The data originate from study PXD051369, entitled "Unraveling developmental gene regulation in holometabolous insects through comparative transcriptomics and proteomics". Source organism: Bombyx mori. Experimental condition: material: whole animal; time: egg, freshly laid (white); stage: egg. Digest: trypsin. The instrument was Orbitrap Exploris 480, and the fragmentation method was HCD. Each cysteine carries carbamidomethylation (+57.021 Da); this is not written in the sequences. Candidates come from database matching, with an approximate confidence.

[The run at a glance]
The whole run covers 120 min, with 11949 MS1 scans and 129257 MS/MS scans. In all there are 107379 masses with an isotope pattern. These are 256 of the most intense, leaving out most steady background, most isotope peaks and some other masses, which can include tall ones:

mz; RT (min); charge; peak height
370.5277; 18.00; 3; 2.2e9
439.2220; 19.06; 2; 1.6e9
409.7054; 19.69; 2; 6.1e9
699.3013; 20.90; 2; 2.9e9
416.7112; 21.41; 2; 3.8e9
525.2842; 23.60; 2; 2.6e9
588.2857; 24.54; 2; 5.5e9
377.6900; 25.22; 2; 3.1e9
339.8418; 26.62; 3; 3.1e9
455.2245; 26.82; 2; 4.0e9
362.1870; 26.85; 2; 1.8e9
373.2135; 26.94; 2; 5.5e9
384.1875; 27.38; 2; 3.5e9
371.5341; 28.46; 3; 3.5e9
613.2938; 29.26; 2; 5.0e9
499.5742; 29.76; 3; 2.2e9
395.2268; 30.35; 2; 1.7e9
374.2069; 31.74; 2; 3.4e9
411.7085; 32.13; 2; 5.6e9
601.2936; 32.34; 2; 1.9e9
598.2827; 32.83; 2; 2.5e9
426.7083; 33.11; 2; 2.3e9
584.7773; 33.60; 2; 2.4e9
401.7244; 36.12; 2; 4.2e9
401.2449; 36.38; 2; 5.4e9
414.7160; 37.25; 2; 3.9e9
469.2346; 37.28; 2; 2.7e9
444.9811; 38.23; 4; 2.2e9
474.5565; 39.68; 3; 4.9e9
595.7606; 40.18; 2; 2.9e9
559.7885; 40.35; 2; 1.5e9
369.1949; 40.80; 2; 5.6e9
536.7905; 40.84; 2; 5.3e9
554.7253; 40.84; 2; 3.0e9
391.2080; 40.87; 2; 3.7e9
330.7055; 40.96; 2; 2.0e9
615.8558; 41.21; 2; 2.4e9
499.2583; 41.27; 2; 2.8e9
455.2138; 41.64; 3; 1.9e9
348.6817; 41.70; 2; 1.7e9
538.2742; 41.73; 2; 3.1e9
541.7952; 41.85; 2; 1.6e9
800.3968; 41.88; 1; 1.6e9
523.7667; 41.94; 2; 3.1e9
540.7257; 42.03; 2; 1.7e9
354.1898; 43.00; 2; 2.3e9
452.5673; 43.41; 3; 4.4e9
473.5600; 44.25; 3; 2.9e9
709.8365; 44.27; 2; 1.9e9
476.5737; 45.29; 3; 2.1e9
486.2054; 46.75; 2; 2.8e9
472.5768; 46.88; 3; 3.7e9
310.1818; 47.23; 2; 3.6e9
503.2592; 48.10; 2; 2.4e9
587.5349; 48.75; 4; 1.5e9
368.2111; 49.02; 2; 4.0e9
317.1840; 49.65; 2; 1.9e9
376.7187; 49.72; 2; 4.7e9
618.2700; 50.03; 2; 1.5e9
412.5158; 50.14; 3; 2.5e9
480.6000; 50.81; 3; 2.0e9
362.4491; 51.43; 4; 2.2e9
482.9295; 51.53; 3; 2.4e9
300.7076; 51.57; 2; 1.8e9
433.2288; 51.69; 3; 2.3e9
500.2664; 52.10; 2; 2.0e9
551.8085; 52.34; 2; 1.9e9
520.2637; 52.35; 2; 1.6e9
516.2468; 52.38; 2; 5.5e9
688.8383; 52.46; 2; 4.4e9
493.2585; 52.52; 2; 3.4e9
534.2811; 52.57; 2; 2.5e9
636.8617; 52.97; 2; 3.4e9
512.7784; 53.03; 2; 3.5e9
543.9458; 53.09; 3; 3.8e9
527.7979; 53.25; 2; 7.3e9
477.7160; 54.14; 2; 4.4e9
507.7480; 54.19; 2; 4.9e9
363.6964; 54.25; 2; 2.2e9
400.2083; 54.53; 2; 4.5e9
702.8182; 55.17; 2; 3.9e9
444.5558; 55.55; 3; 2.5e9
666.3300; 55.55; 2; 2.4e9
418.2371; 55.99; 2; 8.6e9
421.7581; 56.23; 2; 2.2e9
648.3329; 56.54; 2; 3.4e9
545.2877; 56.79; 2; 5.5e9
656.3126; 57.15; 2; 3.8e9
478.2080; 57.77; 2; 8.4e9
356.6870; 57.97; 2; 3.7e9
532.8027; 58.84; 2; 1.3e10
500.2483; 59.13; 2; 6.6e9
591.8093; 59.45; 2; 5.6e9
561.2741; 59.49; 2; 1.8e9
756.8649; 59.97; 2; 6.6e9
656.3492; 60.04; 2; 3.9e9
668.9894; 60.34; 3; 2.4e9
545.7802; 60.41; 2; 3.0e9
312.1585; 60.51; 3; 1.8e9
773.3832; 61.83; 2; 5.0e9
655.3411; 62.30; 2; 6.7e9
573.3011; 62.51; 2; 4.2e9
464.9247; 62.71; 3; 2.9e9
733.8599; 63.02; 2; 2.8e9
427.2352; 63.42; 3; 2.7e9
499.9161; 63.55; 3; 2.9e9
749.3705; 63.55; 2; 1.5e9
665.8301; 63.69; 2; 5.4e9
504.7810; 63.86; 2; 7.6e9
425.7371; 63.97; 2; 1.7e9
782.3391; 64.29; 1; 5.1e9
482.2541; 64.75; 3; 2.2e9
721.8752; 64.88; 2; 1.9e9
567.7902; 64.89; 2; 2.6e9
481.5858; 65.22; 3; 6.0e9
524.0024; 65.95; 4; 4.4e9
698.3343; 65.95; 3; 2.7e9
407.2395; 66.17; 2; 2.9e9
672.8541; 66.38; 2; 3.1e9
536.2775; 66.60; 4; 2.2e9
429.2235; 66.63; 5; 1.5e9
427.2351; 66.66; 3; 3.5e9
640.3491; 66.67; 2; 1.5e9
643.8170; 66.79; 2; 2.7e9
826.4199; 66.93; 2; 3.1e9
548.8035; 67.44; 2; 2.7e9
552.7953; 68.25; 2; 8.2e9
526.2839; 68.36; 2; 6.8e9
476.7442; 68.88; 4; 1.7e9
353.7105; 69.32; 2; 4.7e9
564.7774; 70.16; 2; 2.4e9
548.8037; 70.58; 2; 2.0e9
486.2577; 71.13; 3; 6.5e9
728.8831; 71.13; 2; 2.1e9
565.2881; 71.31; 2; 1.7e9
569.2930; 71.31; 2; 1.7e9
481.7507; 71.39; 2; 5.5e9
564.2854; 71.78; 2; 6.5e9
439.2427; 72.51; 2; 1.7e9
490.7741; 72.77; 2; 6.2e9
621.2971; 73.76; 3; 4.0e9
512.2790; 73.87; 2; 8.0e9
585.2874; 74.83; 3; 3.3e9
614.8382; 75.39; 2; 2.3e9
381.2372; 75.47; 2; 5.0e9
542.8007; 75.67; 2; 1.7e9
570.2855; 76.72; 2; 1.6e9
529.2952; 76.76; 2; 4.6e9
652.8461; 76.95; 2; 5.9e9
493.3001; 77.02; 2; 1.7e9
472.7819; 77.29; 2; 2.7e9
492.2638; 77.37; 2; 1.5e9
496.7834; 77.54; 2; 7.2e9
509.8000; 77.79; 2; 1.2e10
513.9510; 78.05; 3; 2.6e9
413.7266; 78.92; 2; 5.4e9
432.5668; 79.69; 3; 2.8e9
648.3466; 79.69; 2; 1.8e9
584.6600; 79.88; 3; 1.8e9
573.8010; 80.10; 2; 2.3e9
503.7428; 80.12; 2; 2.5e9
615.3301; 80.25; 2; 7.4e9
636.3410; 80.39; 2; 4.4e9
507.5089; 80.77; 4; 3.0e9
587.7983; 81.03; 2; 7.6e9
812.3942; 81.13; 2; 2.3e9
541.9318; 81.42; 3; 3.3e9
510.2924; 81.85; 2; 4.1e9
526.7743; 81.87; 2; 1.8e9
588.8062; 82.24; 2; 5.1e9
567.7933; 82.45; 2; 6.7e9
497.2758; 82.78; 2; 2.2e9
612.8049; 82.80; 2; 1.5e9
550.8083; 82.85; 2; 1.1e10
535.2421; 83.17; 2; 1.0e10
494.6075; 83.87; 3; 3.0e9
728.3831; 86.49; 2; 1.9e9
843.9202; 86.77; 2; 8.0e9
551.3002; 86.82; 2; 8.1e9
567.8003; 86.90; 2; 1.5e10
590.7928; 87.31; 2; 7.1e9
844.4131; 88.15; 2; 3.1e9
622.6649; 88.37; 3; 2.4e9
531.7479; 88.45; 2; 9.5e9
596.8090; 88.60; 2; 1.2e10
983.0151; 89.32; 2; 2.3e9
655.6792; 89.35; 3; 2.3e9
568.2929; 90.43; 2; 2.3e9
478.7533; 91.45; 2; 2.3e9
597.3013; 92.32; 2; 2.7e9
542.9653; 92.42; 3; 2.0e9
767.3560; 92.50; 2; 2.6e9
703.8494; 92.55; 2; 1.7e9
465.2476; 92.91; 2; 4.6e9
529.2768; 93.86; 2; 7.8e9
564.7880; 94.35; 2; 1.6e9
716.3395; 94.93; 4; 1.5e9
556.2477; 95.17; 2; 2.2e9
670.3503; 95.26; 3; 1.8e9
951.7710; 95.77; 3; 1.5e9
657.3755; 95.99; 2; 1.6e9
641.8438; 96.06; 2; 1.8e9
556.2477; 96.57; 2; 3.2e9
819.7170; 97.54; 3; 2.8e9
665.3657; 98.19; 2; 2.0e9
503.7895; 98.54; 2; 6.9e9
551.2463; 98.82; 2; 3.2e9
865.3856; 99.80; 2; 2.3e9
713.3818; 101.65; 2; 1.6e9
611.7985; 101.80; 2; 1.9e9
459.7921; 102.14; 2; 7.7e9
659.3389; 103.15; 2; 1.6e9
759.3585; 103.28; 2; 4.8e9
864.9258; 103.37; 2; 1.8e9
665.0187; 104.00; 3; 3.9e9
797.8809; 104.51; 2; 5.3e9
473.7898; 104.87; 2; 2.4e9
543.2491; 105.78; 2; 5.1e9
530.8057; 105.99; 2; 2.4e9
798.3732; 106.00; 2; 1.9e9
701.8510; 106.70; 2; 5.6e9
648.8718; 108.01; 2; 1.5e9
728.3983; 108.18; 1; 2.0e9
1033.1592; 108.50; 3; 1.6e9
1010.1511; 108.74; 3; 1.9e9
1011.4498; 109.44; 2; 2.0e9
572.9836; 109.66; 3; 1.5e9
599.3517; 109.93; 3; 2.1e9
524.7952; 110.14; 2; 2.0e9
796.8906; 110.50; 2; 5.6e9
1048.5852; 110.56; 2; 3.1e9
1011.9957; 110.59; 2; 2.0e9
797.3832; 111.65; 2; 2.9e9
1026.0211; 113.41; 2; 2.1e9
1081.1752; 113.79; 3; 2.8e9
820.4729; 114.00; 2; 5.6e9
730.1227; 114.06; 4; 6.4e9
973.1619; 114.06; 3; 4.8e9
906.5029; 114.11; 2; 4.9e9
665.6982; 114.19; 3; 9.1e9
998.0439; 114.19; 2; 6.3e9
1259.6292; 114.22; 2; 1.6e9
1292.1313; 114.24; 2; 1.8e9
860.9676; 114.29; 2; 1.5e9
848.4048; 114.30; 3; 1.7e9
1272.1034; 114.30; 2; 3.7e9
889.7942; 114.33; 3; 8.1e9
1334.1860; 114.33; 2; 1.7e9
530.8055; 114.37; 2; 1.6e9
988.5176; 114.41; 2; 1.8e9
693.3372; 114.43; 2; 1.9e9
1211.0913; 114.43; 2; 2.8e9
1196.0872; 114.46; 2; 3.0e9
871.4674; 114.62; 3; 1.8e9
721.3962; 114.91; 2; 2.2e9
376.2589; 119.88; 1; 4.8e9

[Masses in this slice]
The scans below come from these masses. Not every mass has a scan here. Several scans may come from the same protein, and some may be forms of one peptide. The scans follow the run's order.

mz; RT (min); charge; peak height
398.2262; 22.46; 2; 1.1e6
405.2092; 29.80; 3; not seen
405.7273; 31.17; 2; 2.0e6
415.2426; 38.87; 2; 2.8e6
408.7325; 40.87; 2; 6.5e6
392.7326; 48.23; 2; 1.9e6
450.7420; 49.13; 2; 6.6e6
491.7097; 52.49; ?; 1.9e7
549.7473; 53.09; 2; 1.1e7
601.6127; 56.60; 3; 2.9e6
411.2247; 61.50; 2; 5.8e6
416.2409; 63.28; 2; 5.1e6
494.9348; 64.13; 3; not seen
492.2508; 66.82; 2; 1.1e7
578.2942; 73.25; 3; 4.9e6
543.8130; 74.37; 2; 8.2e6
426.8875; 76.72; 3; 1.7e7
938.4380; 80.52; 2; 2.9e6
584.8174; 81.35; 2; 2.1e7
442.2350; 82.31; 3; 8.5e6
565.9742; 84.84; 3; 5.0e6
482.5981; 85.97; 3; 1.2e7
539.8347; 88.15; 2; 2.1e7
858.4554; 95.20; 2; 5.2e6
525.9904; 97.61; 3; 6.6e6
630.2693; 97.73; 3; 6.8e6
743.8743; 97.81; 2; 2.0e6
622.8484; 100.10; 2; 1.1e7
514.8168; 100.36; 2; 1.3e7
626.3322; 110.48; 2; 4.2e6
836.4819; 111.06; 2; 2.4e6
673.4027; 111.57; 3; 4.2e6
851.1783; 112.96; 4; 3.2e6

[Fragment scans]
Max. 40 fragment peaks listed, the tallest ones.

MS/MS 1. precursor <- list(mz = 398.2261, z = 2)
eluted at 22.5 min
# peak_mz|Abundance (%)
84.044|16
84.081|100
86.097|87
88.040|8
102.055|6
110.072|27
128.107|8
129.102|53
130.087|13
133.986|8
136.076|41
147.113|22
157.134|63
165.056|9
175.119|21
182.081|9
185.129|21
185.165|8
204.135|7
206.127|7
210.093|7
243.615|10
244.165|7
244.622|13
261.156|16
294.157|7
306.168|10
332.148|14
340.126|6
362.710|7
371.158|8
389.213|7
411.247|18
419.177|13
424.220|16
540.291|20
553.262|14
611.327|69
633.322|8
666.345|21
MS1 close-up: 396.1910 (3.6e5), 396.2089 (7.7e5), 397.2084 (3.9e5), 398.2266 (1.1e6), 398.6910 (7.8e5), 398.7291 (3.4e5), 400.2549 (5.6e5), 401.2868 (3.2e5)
Shortlist:
  ALAEHVR - 99%
Fragment assignments: immonium L/I at 86.097 | y5 at 611.327 | a2 at 157.134 | immonium H at 110.072 | y1 at 175.119 | b2 at 185.129 | y4 at 540.291 | y3 at 411.247 | immonium E-H2O at 84.044 | y5(2+) at 306.168 | y6(2+) at 362.710 | immonium E at 102.055

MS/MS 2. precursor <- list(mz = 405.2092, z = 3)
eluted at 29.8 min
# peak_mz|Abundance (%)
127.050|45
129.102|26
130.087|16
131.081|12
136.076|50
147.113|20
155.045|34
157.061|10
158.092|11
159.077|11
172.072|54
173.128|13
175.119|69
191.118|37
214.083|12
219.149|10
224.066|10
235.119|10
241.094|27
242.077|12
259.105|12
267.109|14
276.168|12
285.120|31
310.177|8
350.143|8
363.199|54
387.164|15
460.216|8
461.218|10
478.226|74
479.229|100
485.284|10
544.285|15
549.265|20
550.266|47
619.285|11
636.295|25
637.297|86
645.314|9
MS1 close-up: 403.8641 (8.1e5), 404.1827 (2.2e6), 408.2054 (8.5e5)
Shortlist:
  AFVTNHPHYK - 90%
Fragment assignments: immonium Y at 136.076 | a2 at 191.118 | y1-H2O at 129.102 | y1 at 147.113 | y1-NH3 at 130.087 | y4 at 544.285 | y2 at 310.177

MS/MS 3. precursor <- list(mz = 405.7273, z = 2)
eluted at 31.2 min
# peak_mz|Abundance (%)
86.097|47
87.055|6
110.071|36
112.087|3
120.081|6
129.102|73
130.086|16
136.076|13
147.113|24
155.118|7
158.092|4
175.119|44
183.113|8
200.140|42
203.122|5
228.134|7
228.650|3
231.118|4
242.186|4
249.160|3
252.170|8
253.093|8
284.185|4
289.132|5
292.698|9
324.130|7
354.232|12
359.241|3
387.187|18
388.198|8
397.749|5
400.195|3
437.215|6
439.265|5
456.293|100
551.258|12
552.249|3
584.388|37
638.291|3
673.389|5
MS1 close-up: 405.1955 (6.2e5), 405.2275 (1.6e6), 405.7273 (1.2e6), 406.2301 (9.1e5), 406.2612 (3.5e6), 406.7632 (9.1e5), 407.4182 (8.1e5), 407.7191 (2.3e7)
Shortlist:
  HDAINIK - 99%
Fragment assignments: y1-H2O at 129.102 | immonium L/I at 86.097 | immonium H at 110.071 | y1 at 147.113 | y1-NH3 at 130.086 | b5 at 551.258 | b2 at 253.093 | b3 at 324.130 | b4 at 437.215 | immonium N at 87.055 | y6 at 673.389 | y2-H2O at 242.186

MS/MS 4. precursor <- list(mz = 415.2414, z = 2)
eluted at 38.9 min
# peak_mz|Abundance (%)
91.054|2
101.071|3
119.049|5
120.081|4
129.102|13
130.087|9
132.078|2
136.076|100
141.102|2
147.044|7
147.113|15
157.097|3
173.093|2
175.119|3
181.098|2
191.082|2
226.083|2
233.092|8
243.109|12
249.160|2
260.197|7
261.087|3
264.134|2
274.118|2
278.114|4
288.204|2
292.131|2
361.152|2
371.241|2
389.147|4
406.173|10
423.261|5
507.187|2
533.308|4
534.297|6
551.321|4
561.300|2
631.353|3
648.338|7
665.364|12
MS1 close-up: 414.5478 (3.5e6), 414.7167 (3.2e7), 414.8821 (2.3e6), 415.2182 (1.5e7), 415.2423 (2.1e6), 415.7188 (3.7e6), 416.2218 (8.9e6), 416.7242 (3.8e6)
Shortlist:
  GVSPAASIK - 45%
Fragment assignments: y1 at 147.113 | a2 at 129.102 | b8-H2O at 665.364 | y1-NH3 at 130.087 | y2 at 260.197 | b2 at 157.097

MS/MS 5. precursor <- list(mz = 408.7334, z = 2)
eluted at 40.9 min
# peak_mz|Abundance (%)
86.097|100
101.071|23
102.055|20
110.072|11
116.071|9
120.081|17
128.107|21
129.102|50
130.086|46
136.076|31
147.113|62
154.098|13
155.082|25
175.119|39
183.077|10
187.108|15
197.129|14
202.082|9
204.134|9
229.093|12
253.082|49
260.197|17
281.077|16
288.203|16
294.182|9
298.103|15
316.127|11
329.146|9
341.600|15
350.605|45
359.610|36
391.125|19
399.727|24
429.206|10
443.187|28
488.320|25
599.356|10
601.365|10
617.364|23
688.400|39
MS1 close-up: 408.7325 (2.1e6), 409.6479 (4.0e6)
Shortlist:
  QAESLIR - 90%
Fragment assignments: immonium L/I at 86.097 | y6 at 688.400 | y1 at 175.119 | y4 at 488.320 | precursor-H2O(2+) at 399.727 | y5 at 617.364 | a1 at 101.071 | immonium E at 102.055 | y2 at 288.203 | y5-H2O at 599.356 | b2-NH3 at 183.077 | b3 at 329.146

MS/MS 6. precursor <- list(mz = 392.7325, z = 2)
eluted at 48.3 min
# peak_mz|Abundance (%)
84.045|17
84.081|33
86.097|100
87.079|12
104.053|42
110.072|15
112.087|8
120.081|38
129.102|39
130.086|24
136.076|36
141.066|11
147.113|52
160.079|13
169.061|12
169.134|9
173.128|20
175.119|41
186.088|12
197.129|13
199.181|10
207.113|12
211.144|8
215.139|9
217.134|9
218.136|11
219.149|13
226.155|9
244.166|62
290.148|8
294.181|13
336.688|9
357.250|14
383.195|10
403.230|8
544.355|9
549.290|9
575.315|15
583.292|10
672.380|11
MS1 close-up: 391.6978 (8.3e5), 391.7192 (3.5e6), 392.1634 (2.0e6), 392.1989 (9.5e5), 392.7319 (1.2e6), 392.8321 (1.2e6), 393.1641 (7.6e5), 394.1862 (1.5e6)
Shortlist:
  ANELLPK - 95%
Fragment assignments: immonium L/I at 86.097 | y2 at 244.166 | y1 at 147.113 | y1-H2O at 129.102 | immonium K-NH3 at 84.081 | y1-NH3 at 130.086 | immonium E-H2O at 84.045 | y3 at 357.250 | b2 at 186.088 | b2-NH3 at 169.061 | y2-H2O at 226.155

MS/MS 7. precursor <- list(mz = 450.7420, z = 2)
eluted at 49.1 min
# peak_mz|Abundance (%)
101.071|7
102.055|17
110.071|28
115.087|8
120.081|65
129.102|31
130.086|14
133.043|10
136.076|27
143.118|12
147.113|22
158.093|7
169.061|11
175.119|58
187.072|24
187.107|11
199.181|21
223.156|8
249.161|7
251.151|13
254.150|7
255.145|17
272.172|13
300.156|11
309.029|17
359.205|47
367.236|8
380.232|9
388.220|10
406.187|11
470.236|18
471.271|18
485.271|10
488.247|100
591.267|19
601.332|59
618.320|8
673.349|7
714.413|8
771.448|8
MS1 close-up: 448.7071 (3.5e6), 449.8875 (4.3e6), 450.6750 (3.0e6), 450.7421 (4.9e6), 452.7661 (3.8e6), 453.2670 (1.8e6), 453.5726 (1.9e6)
Shortlist:
  EGLIESPR - 99%
Fragment assignments: y4 at 488.247 | y5 at 601.332 | y1 at 175.119 | y3 at 359.205 | b2 at 187.072 | y4-H2O at 470.236 | y2-NH3 at 255.145 | a1 at 102.055 | y2 at 272.172 | b2-H2O at 169.061 | b3 at 300.156 | y6 at 714.413 | y1-NH3 at 158.093

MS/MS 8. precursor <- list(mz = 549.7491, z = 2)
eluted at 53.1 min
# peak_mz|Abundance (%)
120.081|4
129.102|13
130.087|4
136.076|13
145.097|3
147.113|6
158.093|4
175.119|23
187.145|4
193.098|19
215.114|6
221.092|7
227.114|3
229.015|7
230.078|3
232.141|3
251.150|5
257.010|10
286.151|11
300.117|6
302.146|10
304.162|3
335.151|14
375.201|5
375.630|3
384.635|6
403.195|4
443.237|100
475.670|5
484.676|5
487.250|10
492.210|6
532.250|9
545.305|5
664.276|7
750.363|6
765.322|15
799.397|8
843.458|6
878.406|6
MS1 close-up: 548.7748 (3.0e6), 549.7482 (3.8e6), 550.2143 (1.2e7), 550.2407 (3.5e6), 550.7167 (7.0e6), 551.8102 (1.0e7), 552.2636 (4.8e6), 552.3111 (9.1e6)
Shortlist:
  GYLTDVDCR - 99%
Fragment assignments: y1 at 175.119 | a2 at 193.098 | y6 at 765.322 | y2 at 335.151 | immonium Y at 136.076 | b2 at 221.092 | y5 at 664.276 | y7 at 878.406 | y1-NH3 at 158.093

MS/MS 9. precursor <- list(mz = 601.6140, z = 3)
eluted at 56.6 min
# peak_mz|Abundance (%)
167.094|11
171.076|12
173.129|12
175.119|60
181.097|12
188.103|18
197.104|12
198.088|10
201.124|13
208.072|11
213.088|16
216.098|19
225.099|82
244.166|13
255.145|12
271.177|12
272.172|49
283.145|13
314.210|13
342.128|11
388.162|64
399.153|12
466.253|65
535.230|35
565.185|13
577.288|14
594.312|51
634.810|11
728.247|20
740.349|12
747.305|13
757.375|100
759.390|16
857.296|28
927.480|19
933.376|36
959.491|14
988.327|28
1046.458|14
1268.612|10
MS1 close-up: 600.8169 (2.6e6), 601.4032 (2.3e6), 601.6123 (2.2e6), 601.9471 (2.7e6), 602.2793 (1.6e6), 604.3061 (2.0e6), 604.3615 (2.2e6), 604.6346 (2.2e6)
Shortlist:
  SHYFPDEGIYQGHPR - 99%
Fragment assignments: y6 at 757.375 | b2 at 225.099 | y4 at 466.253 | b3 at 388.162 | y1 at 175.119 | y5 at 594.312 | y2 at 272.172 | b8 at 933.376 | b4 at 535.230 | y8 at 927.480 | int. PD at 213.088 | y5-NH3 at 577.288 | b9 at 1046.458 | b6 at 747.305 | y2-NH3 at 255.145 | int. PDEG at 399.153 | a2 at 197.104 | y6-NH3 at 740.349 | y11(2+) at 634.810 | int. PDE at 342.128 | y11 at 1268.612

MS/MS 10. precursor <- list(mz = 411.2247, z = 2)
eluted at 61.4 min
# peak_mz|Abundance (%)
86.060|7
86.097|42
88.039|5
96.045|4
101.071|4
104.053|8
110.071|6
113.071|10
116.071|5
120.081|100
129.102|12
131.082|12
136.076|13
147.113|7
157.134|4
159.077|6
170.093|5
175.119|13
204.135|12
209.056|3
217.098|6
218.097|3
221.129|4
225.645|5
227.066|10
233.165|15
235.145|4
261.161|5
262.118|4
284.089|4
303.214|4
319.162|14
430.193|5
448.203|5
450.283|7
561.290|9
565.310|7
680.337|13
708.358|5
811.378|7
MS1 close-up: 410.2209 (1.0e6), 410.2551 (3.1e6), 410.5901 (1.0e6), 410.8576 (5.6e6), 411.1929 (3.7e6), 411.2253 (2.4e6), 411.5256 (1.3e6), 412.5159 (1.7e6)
Shortlist:
  LFLEN(+0.98)GK - 99%
Fragment assignments: immonium F at 120.081 | immonium L/I at 86.097 | a2 at 233.165 | y3 at 319.162 | y1-H2O at 129.102 | y2 at 204.135 | y5 at 561.290 | y1 at 147.113 | y6 at 708.358 | y4 at 448.203 | b2 at 261.161 | y4-H2O at 430.193

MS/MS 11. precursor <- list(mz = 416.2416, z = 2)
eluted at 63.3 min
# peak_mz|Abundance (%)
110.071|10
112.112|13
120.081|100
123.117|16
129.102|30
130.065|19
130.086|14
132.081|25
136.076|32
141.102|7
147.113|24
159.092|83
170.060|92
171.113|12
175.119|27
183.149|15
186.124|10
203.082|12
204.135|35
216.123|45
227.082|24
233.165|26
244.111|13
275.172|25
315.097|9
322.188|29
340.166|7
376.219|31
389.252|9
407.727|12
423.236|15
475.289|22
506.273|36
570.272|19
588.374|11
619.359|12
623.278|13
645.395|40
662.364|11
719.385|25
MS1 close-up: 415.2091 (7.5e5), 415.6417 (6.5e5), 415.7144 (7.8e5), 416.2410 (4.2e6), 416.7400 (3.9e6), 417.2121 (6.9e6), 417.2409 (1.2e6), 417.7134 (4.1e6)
Shortlist:
  WGIVTAGK - 99%
Fragment assignments: immonium W at 159.092 | y7 at 645.395 | y2 at 204.135 | y4 at 376.219 | y1-H2O at 129.102 | y3 at 275.172 | y1 at 147.113 | y5 at 475.289 | y1-NH3 at 130.086 | b2 at 244.111 | precursor-NH3(2+) at 407.727 | y6 at 588.374 | y2-H2O at 186.124

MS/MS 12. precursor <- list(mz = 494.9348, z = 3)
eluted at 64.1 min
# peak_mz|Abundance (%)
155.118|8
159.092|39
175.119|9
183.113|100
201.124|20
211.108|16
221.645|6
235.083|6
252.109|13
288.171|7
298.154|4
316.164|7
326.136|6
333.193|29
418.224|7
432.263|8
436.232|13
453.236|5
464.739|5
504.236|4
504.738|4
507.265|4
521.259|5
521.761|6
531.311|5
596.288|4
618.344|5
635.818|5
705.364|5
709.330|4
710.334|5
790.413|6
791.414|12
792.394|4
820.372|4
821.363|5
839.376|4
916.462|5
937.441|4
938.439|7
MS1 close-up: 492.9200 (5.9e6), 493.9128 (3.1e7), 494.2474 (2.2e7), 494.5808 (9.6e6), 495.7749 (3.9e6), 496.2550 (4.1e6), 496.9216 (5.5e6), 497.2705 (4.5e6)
Shortlist:
  FKPPPPNSSIGWR - 99%
Fragment assignments: immonium W at 159.092 | y1 at 175.119 | y3 at 418.224 | y6 at 705.364 | y8 at 916.462 | y4 at 531.311 | y5 at 618.344 | y9(2+) at 507.265

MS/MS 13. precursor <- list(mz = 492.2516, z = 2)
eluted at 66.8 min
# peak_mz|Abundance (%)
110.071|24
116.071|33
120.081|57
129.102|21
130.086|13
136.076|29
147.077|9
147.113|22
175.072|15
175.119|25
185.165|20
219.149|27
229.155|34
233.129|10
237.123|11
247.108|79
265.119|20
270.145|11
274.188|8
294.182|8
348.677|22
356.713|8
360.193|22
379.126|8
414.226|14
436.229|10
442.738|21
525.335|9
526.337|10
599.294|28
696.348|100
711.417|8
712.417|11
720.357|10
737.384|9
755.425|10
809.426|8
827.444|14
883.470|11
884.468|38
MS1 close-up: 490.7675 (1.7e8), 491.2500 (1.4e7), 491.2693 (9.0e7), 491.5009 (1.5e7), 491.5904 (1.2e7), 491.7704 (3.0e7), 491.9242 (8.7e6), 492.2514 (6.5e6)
Shortlist:
  SSLPYNFR - 98%
Fragment assignments: y5 at 696.348 | immonium F at 120.081 | immonium Y at 136.076 | y4 at 599.294 | y1 at 175.119 | y5(2+) at 348.677 | b2 at 175.072 | b3-H2O at 270.145 | y3 at 436.229 | a2 at 147.077 | y6 at 809.426

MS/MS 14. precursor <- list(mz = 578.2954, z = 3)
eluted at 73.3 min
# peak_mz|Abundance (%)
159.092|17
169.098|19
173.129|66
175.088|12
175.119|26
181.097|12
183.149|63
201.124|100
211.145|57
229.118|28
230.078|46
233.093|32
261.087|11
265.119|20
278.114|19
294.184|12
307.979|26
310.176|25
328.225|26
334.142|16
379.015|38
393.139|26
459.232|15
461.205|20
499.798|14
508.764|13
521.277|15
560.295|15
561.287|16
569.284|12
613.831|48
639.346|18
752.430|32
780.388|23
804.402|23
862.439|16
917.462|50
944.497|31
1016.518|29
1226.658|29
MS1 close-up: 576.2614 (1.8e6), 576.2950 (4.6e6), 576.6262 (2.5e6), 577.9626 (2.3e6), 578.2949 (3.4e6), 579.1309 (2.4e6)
Shortlist:
  YNDIPIVHDQNIYK at M+1 - 99%
Fragment assignments: y7 at 917.462 | y10(2+) at 613.831 | y8 at 1016.518 | y10 at 1226.658 | b3 at 393.139 | y2 at 310.176 | y6 at 780.388 | b2 at 278.114 | y7(2+) at 459.232 | y8(2+) at 508.764 | b2-NH3 at 261.087

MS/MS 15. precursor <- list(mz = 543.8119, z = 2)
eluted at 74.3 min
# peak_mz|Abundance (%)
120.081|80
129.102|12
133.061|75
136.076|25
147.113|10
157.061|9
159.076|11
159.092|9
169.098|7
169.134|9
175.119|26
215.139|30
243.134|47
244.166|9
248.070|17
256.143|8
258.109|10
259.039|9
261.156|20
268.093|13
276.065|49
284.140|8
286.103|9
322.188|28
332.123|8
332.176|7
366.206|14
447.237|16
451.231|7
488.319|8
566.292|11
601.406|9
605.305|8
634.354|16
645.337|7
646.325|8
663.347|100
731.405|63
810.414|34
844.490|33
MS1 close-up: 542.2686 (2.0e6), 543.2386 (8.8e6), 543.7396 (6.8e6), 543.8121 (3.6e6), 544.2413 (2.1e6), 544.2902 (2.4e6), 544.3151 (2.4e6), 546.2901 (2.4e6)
Shortlist:
  LELPSSTLAR - 85%
Fragment assignments: y7 at 731.405 | b2 at 243.134 | y8 at 844.490 | a2 at 215.139 | y1 at 175.119 | y6 at 634.354 | y7(2+) at 366.206

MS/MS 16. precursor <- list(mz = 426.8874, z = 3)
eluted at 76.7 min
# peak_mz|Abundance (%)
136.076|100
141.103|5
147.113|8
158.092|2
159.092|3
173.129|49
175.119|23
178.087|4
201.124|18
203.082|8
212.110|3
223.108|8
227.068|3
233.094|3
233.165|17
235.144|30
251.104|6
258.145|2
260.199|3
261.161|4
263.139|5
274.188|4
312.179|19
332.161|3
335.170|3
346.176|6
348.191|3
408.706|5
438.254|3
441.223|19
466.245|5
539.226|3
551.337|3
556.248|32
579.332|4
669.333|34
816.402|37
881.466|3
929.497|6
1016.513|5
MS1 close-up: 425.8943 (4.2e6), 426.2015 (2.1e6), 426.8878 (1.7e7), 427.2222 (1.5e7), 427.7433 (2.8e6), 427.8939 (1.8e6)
Shortlist:
  VYSLFLDEHR - 99%
Fragment assignments: immonium Y at 136.076 | int. SL-CO at 173.129 | y6 at 816.402 | y5 at 669.333 | y4 at 556.248 | a2 at 235.144 | y1 at 175.119 | y2 at 312.179 | y3 at 441.223 | int. SL at 201.124 | int. LF-CO at 233.165 | int. YS-CO at 223.108 | int. YS at 251.104 | y7 at 929.497 | y8 at 1016.513 | y6(2+) at 408.706 | b2 at 263.139 | int. LF at 261.161 | int. SLF at 348.191 | y4-NH3 at 539.226 | y5(2+) at 335.170 | b3-H2O at 332.161 | y3-H2O(2+) at 212.110 | int. YS-H2O at 233.094 | y1-NH3 at 158.092

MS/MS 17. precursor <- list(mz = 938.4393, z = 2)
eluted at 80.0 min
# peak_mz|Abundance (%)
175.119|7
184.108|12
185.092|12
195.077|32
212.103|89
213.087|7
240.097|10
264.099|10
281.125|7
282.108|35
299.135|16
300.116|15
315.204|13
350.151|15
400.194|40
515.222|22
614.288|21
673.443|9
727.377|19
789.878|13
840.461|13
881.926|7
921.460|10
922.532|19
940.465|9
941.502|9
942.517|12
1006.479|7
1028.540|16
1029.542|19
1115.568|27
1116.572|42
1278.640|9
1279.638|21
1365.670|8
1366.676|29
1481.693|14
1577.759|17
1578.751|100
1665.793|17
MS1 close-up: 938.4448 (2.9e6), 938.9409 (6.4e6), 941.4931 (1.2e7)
Shortlist: unassigned

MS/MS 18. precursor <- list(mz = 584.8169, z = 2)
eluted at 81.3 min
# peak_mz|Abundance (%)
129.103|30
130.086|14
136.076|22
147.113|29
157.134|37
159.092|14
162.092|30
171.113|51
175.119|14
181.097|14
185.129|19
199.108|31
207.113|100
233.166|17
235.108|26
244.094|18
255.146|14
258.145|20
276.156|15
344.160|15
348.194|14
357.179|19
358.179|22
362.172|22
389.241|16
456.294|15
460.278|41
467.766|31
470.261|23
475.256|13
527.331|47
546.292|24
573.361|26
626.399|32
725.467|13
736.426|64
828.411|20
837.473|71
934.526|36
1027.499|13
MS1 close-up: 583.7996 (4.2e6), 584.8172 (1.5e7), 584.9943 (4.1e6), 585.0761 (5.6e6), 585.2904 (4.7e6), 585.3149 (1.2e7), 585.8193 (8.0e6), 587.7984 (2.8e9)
Shortlist:
  FSPTYIAIEK - 99%
Fragment assignments: a2 at 207.113 | y7 at 837.473 | y6 at 736.426 | int. PT-CO at 171.113 | y4 at 460.278 | int. IA-CO at 157.134 | y8 at 934.526 | y8(2+) at 467.766 | int. PT at 199.108 | y1-H2O at 129.103 | y1 at 147.113 | b2 at 235.108 | y5 at 573.361 | int. PTYIA at 546.292 | int. PTY at 362.172 | immonium Y at 136.076 | y2-H2O at 258.145 | int. IA at 185.129 | y3 at 389.241 | int. PTY-H2O at 344.160 | y2 at 276.156 | int. YIA at 348.194 | y1-NH3 at 130.086 | int. PT-H2O at 181.097 | int. PTYI at 475.256
Further peaks fit a co-eluting peptide: KIQEEEAAQVVAALPR [z=3] - y1 at 175.119 | y4 at 456.294 | y5 at 527.331 | y6 at 626.399 | y7 at 725.467 | b7 at 828.411

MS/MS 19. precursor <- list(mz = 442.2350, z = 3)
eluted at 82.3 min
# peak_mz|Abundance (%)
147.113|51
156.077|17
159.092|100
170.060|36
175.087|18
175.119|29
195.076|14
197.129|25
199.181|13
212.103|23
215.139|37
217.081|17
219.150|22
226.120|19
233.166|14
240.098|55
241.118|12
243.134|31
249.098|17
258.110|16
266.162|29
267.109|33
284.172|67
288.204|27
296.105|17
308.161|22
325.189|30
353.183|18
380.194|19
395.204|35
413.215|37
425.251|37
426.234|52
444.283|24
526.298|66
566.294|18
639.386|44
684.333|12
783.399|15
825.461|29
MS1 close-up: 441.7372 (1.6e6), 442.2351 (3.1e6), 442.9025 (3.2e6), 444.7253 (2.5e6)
Shortlist:
  EQLEWLIEHK - 99%
Fragment assignments: immonium W at 159.092 | y2 at 284.172 | y4 at 526.298 | b2-H2O at 240.098 | y1 at 147.113 | y5 at 639.386 | y3 at 413.215 | int. LE-CO at 215.139 | y3-H2O at 395.204 | int. EH at 267.109 | int. LE at 243.134 | y6 at 825.461 | y2-H2O at 266.162 | int. IEH at 380.194 | b3-H2O at 353.183 | int. EH-H2O at 249.098 | b2 at 258.110

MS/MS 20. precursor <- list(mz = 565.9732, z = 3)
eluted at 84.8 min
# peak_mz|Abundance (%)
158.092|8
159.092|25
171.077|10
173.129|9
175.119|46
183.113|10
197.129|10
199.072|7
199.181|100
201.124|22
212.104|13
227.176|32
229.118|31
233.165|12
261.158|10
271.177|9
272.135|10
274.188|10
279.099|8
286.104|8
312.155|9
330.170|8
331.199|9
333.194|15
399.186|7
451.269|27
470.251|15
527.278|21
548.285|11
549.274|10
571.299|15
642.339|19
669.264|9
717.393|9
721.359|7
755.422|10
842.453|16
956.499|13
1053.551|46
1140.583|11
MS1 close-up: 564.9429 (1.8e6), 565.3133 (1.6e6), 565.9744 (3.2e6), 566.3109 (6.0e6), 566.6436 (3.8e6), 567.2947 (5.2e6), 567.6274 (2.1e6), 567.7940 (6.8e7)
Shortlist:
  IILDTSPNSLATHWK - 99%
Fragment assignments: a2 at 199.181 | y9 at 1053.551 | b2 at 227.176 | int. LD at 229.118 | immonium W at 159.092 | int. SL at 201.124 | y9(2+) at 527.278 | y5 at 642.339 | y7 at 842.453 | y2 at 333.194 | y3 at 470.251 | y4 at 571.299 | y8 at 956.499 | int. PN at 212.104 | y10 at 1140.583 | y6 at 755.422 | int. SL-H2O at 183.113 | int. SL-CO at 173.129 | int. LDT-H2O at 312.155 | int. LDT at 330.170

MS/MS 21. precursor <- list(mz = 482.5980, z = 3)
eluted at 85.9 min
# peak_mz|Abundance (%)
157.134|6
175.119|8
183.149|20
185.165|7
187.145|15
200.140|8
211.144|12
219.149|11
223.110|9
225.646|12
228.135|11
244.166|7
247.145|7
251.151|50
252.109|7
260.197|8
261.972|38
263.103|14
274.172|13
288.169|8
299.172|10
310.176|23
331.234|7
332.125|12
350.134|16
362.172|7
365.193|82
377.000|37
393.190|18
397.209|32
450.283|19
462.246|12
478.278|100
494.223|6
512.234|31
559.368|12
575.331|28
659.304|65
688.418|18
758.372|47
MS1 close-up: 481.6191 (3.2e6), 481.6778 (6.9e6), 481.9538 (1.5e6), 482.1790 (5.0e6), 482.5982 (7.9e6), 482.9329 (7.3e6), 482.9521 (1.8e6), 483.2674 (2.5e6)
Shortlist:
  LHNIPIVFDSYK - 99%
Fragment assignments: b4 at 478.278 | b3 at 365.193 | y5 at 659.304 | b2 at 251.151 | y6 at 758.372 | y3 at 397.209 | y4 at 512.234 | b5 at 575.331 | y2 at 310.176 | int. IP-CO at 183.149 | a4 at 450.283 | b6 at 688.418 | int. FDS at 350.134 | int. FD at 263.103 | int. HNIP at 462.246 | int. IP at 211.144 | int. FDS-H2O at 332.125 | int. VF-CO at 219.149 | int. NI at 228.135 | int. NI-CO at 200.140 | b5(2+) at 288.169 | int. VF at 247.145 | int. VFD at 362.172 | int. HN at 252.109 | y4-H2O at 494.223

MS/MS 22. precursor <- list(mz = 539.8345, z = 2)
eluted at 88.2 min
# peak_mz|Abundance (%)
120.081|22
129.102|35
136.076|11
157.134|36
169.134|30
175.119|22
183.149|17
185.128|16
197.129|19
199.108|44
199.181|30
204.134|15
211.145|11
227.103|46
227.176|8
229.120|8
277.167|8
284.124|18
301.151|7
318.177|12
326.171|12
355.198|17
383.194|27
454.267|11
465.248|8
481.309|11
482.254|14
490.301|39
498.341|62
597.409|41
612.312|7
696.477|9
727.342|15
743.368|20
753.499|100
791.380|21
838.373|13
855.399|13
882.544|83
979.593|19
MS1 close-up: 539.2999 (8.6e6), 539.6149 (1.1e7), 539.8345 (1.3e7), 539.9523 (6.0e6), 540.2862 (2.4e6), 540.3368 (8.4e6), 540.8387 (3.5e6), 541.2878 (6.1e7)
Shortlist:
  VPEGVVPILR - 99%
Fragment assignments: y7 at 753.499 | y8 at 882.544 | y4 at 498.341 | int. PE at 227.103 | int. PE-CO at 199.108 | y5 at 597.409 | y9(2+) at 490.301 | int. IL-CO at 199.181 | a2 at 169.134 | b4 at 383.194 | y1 at 175.119 | b2 at 197.129 | y9 at 979.593 | int. PEG at 284.124 | int. PI-CO at 183.149 | a4 at 355.198 | b3 at 326.171 | y4-NH3 at 481.309 | int. PI at 211.145 | y6 at 696.477 | int. IL at 227.176

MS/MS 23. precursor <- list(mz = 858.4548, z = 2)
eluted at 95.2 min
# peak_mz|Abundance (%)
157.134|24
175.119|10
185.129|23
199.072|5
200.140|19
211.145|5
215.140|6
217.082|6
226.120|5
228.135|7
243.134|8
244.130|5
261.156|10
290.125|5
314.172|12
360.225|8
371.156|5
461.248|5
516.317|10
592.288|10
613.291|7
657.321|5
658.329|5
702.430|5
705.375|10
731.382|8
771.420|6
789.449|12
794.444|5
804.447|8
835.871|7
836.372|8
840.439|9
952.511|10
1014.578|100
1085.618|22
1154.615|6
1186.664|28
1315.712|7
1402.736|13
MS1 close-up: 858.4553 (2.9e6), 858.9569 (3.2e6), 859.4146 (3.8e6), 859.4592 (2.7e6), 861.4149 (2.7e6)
Shortlist:
  ALESETAPIVIMATNR - 99%
Fragment assignments: y9 at 1014.578 | y11 at 1186.664 | a2 at 157.134 | b2 at 185.129 | y10 at 1085.618 | y13 at 1402.736 | b3 at 314.172 | y5 at 592.288 | y1 at 175.119 | y6 at 705.375 | int. LE at 243.134 | y7 at 804.447 | y12 at 1315.712 | b6-H2O at 613.291 | int. ES at 217.082 | int. LE-CO at 215.140 | int. ES-H2O at 199.072 | int. PI at 211.145 | y4 at 461.248

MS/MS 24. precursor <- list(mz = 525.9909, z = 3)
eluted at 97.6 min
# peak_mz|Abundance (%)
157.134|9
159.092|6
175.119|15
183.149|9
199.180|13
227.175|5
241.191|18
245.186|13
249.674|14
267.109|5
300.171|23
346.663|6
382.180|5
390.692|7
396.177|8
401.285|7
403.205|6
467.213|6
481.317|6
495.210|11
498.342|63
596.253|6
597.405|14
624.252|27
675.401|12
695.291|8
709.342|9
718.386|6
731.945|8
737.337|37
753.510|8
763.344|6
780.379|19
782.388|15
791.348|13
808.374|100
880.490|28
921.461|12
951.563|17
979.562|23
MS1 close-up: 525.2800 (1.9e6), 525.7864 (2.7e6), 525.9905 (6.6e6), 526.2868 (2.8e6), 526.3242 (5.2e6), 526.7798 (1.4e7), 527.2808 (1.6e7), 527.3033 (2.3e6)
Against scan 22, this peptide measures about 497.30 Da heavier. Recurring here: scan 22's y1, y4, y5 and y7. Moved by the same mass: that scan's b4 to 880.490 (b8 here).
Shortlist:
  LLDRVPEGVVPILR - 99%
Fragment assignments: y4 at 498.342 | b8 at 880.490 | b9 at 979.562 | a9 at 951.563 | y1 at 175.119 | y4(2+) at 249.674 | y5 at 597.405 | a2 at 199.180 | y12(2+) at 675.401 | y7 at 753.510 | y13(2+) at 731.945 | y3 at 401.285 | y4-NH3 at 481.317 | b2 at 227.175

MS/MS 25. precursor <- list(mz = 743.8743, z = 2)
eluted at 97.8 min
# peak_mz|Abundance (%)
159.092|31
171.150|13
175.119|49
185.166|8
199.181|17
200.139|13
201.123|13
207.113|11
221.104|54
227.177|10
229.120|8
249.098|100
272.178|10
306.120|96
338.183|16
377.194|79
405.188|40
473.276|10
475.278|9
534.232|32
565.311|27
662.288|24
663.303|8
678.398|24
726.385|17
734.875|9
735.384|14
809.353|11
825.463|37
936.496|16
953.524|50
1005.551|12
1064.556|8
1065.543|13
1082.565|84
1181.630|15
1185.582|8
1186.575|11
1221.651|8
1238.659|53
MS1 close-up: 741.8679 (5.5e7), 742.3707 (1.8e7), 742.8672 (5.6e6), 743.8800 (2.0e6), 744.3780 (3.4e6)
Shortlist:
  (-17.03)-QHGVEQFINLYR - 99%
Fragment assignments: b2 at 249.098 | b3 at 306.120 | y8 at 1082.565 | a4 at 377.194 | a2 at 221.104 | y10 at 1238.659 | y7 at 953.524 | y1 at 175.119 | b4 at 405.188 | y6 at 825.463 | b5 at 534.232 | y4 at 565.311 | y5 at 678.398 | b6 at 662.288 | y2 at 338.183 | y7-NH3 at 936.496 | y9 at 1181.630 | precursor-H2O(2+) isotope at 735.384 | y8-NH3 at 1065.543 | int. VE-CO at 201.123 | b7 at 809.353 | precursor-H2O(2+) at 734.875 | y8-H2O at 1064.556 | int. VE at 229.120

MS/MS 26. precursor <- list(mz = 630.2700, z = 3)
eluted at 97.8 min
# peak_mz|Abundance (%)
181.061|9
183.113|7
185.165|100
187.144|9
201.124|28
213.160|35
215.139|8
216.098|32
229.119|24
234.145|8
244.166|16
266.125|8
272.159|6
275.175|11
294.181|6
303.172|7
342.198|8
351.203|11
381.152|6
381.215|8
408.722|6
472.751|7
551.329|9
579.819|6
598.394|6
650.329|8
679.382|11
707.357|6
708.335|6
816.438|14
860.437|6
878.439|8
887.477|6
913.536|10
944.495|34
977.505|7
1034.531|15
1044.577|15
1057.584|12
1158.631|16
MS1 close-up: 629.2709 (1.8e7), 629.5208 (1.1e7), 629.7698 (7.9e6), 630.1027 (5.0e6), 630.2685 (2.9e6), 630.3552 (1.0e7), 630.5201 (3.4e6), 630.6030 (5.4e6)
Shortlist: unassigned
Part of the spectrum fits: LVEVVGAHDLGVGITLGAHQSIGFK [z=4] - b2 at 213.160 | y2 at 294.181 | y3 at 351.203 | y6 at 679.382 | y7 at 816.438 | y8 at 887.477 | y9 at 944.495 | y10 at 1057.584 | y11 at 1158.631

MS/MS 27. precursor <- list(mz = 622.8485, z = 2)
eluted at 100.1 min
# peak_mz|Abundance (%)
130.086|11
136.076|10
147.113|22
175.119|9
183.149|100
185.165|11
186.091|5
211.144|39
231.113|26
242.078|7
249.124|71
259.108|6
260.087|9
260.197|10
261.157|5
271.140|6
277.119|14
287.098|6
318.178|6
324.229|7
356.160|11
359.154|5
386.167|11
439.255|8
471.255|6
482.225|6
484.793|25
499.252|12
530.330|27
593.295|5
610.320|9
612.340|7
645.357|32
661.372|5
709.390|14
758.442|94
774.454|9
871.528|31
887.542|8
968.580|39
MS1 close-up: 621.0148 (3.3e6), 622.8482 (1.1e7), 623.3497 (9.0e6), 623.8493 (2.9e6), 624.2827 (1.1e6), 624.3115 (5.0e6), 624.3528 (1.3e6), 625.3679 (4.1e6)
Shortlist:
  EFPILDGNVIK - 75%
Fragment assignments: int. PI-CO at 183.149 | y7 at 758.442 | a2 at 249.124 | y9 at 968.580 | int. PI at 211.144 | y6 at 645.357 | y8 at 871.528 | y5 at 530.330 | y9(2+) at 484.793 | y1 at 147.113 | b2 at 277.119 | b3-H2O at 356.160 | int. DGNV at 386.167 | y1-NH3 at 130.086 | y2 at 260.197 | int. PILDGN at 610.320 | int. PILD at 439.255 | int. PIL at 324.229 | b2-H2O at 259.108 | int. GNV at 271.140 | int. DGN at 287.098

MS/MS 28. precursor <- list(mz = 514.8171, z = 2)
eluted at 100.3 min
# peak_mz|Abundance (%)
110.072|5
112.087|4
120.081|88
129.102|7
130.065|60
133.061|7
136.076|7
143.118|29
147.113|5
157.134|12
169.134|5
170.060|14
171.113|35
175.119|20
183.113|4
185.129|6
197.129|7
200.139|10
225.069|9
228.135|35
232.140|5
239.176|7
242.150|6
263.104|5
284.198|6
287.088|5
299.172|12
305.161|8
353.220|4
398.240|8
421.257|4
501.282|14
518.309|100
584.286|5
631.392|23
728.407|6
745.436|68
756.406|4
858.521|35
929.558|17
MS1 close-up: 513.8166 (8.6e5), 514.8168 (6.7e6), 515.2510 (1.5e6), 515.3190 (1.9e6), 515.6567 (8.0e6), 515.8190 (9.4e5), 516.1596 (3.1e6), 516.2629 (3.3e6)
Shortlist:
  VAINIPVFR - 99%
Fragment assignments: y4 at 518.309 | immonium F at 120.081 | y6 at 745.436 | int. IN at 228.135 | b2 at 171.113 | y7 at 858.521 | a2 at 143.118 | y5 at 631.392 | y1 at 175.119 | y8 at 929.558 | y4-NH3 at 501.282 | int. AIN at 299.172 | int. AI-CO at 157.134 | int. IN-CO at 200.139 | b4 at 398.240 | y2-NH3 at 305.161 | int. PV at 197.129 | y6-NH3 at 728.407 | b3 at 284.198 | int. AI at 185.129 | int. PV-CO at 169.134 | y3 at 421.257 | immonium R-NH3 at 112.087

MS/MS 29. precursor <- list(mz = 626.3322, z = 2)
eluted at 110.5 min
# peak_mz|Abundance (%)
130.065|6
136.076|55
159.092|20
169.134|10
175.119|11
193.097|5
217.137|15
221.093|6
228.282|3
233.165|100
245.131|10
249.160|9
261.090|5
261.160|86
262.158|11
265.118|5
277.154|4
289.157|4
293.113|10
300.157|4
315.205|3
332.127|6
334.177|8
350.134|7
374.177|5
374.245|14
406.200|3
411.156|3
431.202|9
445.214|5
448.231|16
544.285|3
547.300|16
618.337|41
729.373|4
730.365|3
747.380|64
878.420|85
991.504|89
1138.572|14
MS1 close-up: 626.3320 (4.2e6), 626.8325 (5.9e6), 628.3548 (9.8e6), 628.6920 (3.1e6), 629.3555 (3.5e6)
Shortlist:
  LFLMEAVWSR - 99%
Fragment assignments: a2 at 233.165 | y8 at 991.504 | b2 at 261.160 | y7 at 878.420 | y6 at 747.380 | y5 at 618.337 | immonium W at 159.092 | y3 at 448.231 | y4 at 547.300 | int. LM-CO at 217.137 | y9 at 1138.572 | b3 at 374.245 | y1 at 175.119 | int. LM at 245.131 | y3-NH3 at 431.202 | int. MEA at 332.127 | int. ME at 261.090 | int. LME at 374.177 | int. LMEA at 445.214 | y6-H2O at 729.373 | int. EAV at 300.157

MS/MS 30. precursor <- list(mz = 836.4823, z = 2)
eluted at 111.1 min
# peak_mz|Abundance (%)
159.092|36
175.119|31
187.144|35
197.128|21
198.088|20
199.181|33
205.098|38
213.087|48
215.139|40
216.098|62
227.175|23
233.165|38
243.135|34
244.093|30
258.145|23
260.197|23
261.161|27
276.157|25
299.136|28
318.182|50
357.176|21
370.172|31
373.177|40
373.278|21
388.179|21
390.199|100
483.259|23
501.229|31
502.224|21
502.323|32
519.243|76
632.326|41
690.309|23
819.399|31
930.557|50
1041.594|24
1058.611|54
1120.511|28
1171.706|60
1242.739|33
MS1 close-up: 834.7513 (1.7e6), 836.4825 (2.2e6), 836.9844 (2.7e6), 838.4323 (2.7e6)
Shortlist:
  ITNTALQSELVEILK - 99%
Fragment assignments: y10 at 1171.706 | y9 at 1058.611 | y8 at 930.557 | b2 at 215.139 | a2 at 187.144 | y11 at 1242.739 | y4 at 502.323 | y9-NH3 at 1041.594 | y2 at 260.197 | b5-H2O at 483.259 | b2-H2O at 197.128 | y3 at 373.278

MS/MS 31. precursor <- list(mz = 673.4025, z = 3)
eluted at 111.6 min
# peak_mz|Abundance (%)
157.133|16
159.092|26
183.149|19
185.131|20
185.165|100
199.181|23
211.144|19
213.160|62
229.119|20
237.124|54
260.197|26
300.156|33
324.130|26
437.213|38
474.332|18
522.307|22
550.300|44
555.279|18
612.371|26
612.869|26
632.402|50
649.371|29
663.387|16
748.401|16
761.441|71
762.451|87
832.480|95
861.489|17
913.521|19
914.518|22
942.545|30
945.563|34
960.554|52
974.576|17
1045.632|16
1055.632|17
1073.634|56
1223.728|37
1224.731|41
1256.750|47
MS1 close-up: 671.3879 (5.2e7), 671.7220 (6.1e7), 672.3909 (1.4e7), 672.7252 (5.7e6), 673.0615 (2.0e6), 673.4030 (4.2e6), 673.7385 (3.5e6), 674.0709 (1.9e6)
Shortlist:
  VLIGEHLPTLLAESATLIK - 99%
Fragment assignments: a2 at 185.165 | y8 at 832.480 | b7 at 762.451 | y7 at 761.441 | b2 at 213.160 | b10 at 1073.634 | b9 at 960.554 | y6 at 632.402 | y12 at 1256.750 | int. IGEH at 437.213 | y9 at 945.563 | int. IGE at 300.156 | b9-H2O at 942.545 | b6 at 649.371 | y2 at 260.197 | int. GEH at 324.130 | int. LP-CO at 183.149 | int. LP at 211.144 | y4 at 474.332 | b10-H2O at 1055.632

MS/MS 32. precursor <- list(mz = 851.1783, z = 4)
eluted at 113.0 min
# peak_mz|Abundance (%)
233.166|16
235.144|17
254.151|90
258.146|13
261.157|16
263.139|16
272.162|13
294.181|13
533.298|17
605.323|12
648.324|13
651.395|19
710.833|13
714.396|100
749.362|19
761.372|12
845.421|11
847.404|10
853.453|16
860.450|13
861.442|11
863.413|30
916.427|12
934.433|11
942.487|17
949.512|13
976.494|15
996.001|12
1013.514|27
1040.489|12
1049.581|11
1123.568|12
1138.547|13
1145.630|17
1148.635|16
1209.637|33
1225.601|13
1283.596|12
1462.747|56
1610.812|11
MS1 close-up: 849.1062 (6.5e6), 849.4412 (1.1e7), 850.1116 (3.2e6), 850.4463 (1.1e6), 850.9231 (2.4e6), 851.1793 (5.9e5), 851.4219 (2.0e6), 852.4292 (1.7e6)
Shortlist:
  ATVVGTN(+0.98)GHITIEDPFHFPEIFINTDGTVEK at M+2 - 70%
  ATVVGTNGHITIEDPFHFPEIFINTDGTVEK at M+3 - 20%
Fragment assignments, assuming the first: b3-H2O at 254.151 | y13 at 1462.747 | y8 at 863.413 | y7 at 749.362 | y5 at 533.298 | y9 at 976.494 | y2-H2O at 258.146 | y6 at 648.324 | b3 at 272.162 | y17(2+) at 996.001 | y10 at 1123.568

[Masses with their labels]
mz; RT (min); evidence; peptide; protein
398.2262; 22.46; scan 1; ALAEHVR; Glutamate--cysteine ligase (A0A8R1WIJ7)
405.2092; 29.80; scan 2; AFVTNHPHYK; Glutamate--cysteine ligase (A0A8R1WIJ7)
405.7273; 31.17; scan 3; HDAINIK; Cullin-5 (A0A8R2ARF5)
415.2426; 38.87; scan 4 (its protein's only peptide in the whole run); GVSPAASIK (only a guess); Myosin heavy chain, muscle (A0A8R2QZI2), if the peptide is right (rests on one peptide)
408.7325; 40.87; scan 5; QAESLIR; Trans-1,2-dihydrobenzene-1,2-diol dehydrogenase (A0A8R1WMI4)
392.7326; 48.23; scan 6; ANELLPK; Glutamate--cysteine ligase (A0A8R1WIJ7)
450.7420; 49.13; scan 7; EGLIESPR; Trans-1,2-dihydrobenzene-1,2-diol dehydrogenase (A0A8R1WMI4)
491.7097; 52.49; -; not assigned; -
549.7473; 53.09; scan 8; GYLTDVDCR; Glutamate--cysteine ligase (A0A8R1WIJ7)
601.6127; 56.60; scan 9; SHYFPDEGIYQGHPR; Glutamate--cysteine ligase (A0A8R1WIJ7)
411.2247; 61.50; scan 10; LFLEN(+0.98)GK; Trans-1,2-dihydrobenzene-1,2-diol dehydrogenase (A0A8R1WMI4)
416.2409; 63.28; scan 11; WGIVTAGK; Trans-1,2-dihydrobenzene-1,2-diol dehydrogenase (A0A8R1WMI4)
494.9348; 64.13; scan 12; FKPPPPNSSIGWR; Glutamate--cysteine ligase (A0A8R1WIJ7)
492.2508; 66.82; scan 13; SSLPYNFR; Trans-1,2-dihydrobenzene-1,2-diol dehydrogenase (A0A8R1WMI4)
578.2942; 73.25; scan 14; YNDIPIVHDQNIYK at M+1; Glutamate--cysteine ligase (A0A8R1WIJ7)
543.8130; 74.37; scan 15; LELPSSTLAR; Cullin-5 (A0A8R2ARF5)
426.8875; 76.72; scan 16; VYSLFLDEHR; RuvB-like helicase (A0A8R2AI03)
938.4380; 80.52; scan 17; not assigned; -
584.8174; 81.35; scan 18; FSPTYIAIEK; Trans-1,2-dihydrobenzene-1,2-diol dehydrogenase (A0A8R1WMI4)
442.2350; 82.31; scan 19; EQLEWLIEHK; Cullin-5 (A0A8R2ARF5)
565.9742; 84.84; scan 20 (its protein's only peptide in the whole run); IILDTSPNSLATHWK; type I protein arginine methyltransferase (A0A8R2GD10) (rests on one peptide)
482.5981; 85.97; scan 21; LHNIPIVFDSYK; Trans-1,2-dihydrobenzene-1,2-diol dehydrogenase (A0A8R1WMI4)
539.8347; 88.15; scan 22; VPEGVVPILR; Cullin-5 (A0A8R2ARF5)
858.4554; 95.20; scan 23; ALESETAPIVIMATNR; RuvB-like helicase (A0A8R2AI03)
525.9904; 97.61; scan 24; LLDRVPEGVVPILR; Cullin-5 (A0A8R2ARF5)
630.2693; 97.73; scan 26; not assigned; -
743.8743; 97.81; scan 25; (-17.03)-QHGVEQFINLYR; Glutamate--cysteine ligase (A0A8R1WIJ7)
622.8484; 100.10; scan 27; EFPILDGNVIK (uncertain); -
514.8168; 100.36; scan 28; VAINIPVFR; Glutamate--cysteine ligase (A0A8R1WIJ7)
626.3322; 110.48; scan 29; LFLMEAVWSR; Trans-1,2-dihydrobenzene-1,2-diol dehydrogenase (A0A8R1WMI4)
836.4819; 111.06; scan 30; ITNTALQSELVEILK; Cullin-5 (A0A8R2ARF5)
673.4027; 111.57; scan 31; VLIGEHLPTLLAESATLIK; Cullin-5 (A0A8R2ARF5)
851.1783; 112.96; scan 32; ATVVGTN(+0.98)GHITIEDPFHFPEIFINTDGTVEK at M+2 (uncertain); Trans-1,2-dihydrobenzene-1,2-diol dehydrogenase (A0A8R1WMI4)

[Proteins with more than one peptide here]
- Scans 1, 2, 6, 8, 9, 12, 14, 25 and 28: 9 peptides of Glutamate--cysteine ligase (A0A8R1WIJ7). These scans cover residues 53-71, 107-113, 207-221, 237-245, 321-329, 376-389, 444-456 and 604-613 of its 669 residues.
- Scans 3, 15, 19, 22, 24, 30 and 31: 7 peptides of Cullin-5 (101741088, A0A8R2ARF5). These scans cover residues 272-290, 303-316, 389-398, 522-528, 728-742 and 754-763 of its 779 residues.
- Scans 5, 7, 10, 11, 13, 18, 21, 29 and 32: 9 peptides of Trans-1,2-dihydrobenzene-1,2-diol dehydrogenase (A0A8R1WMI4). These scans cover residues 5-12, 47-58, 84-90, 104-110, 117-136, 236-266, 272-279 and 297-304 of its 336 residues.
- Scans 16 and 23: 2 peptides of RuvB-like helicase (A0A8R2AI03). These scans cover residues 314-329 and 428-437 of its 467 residues.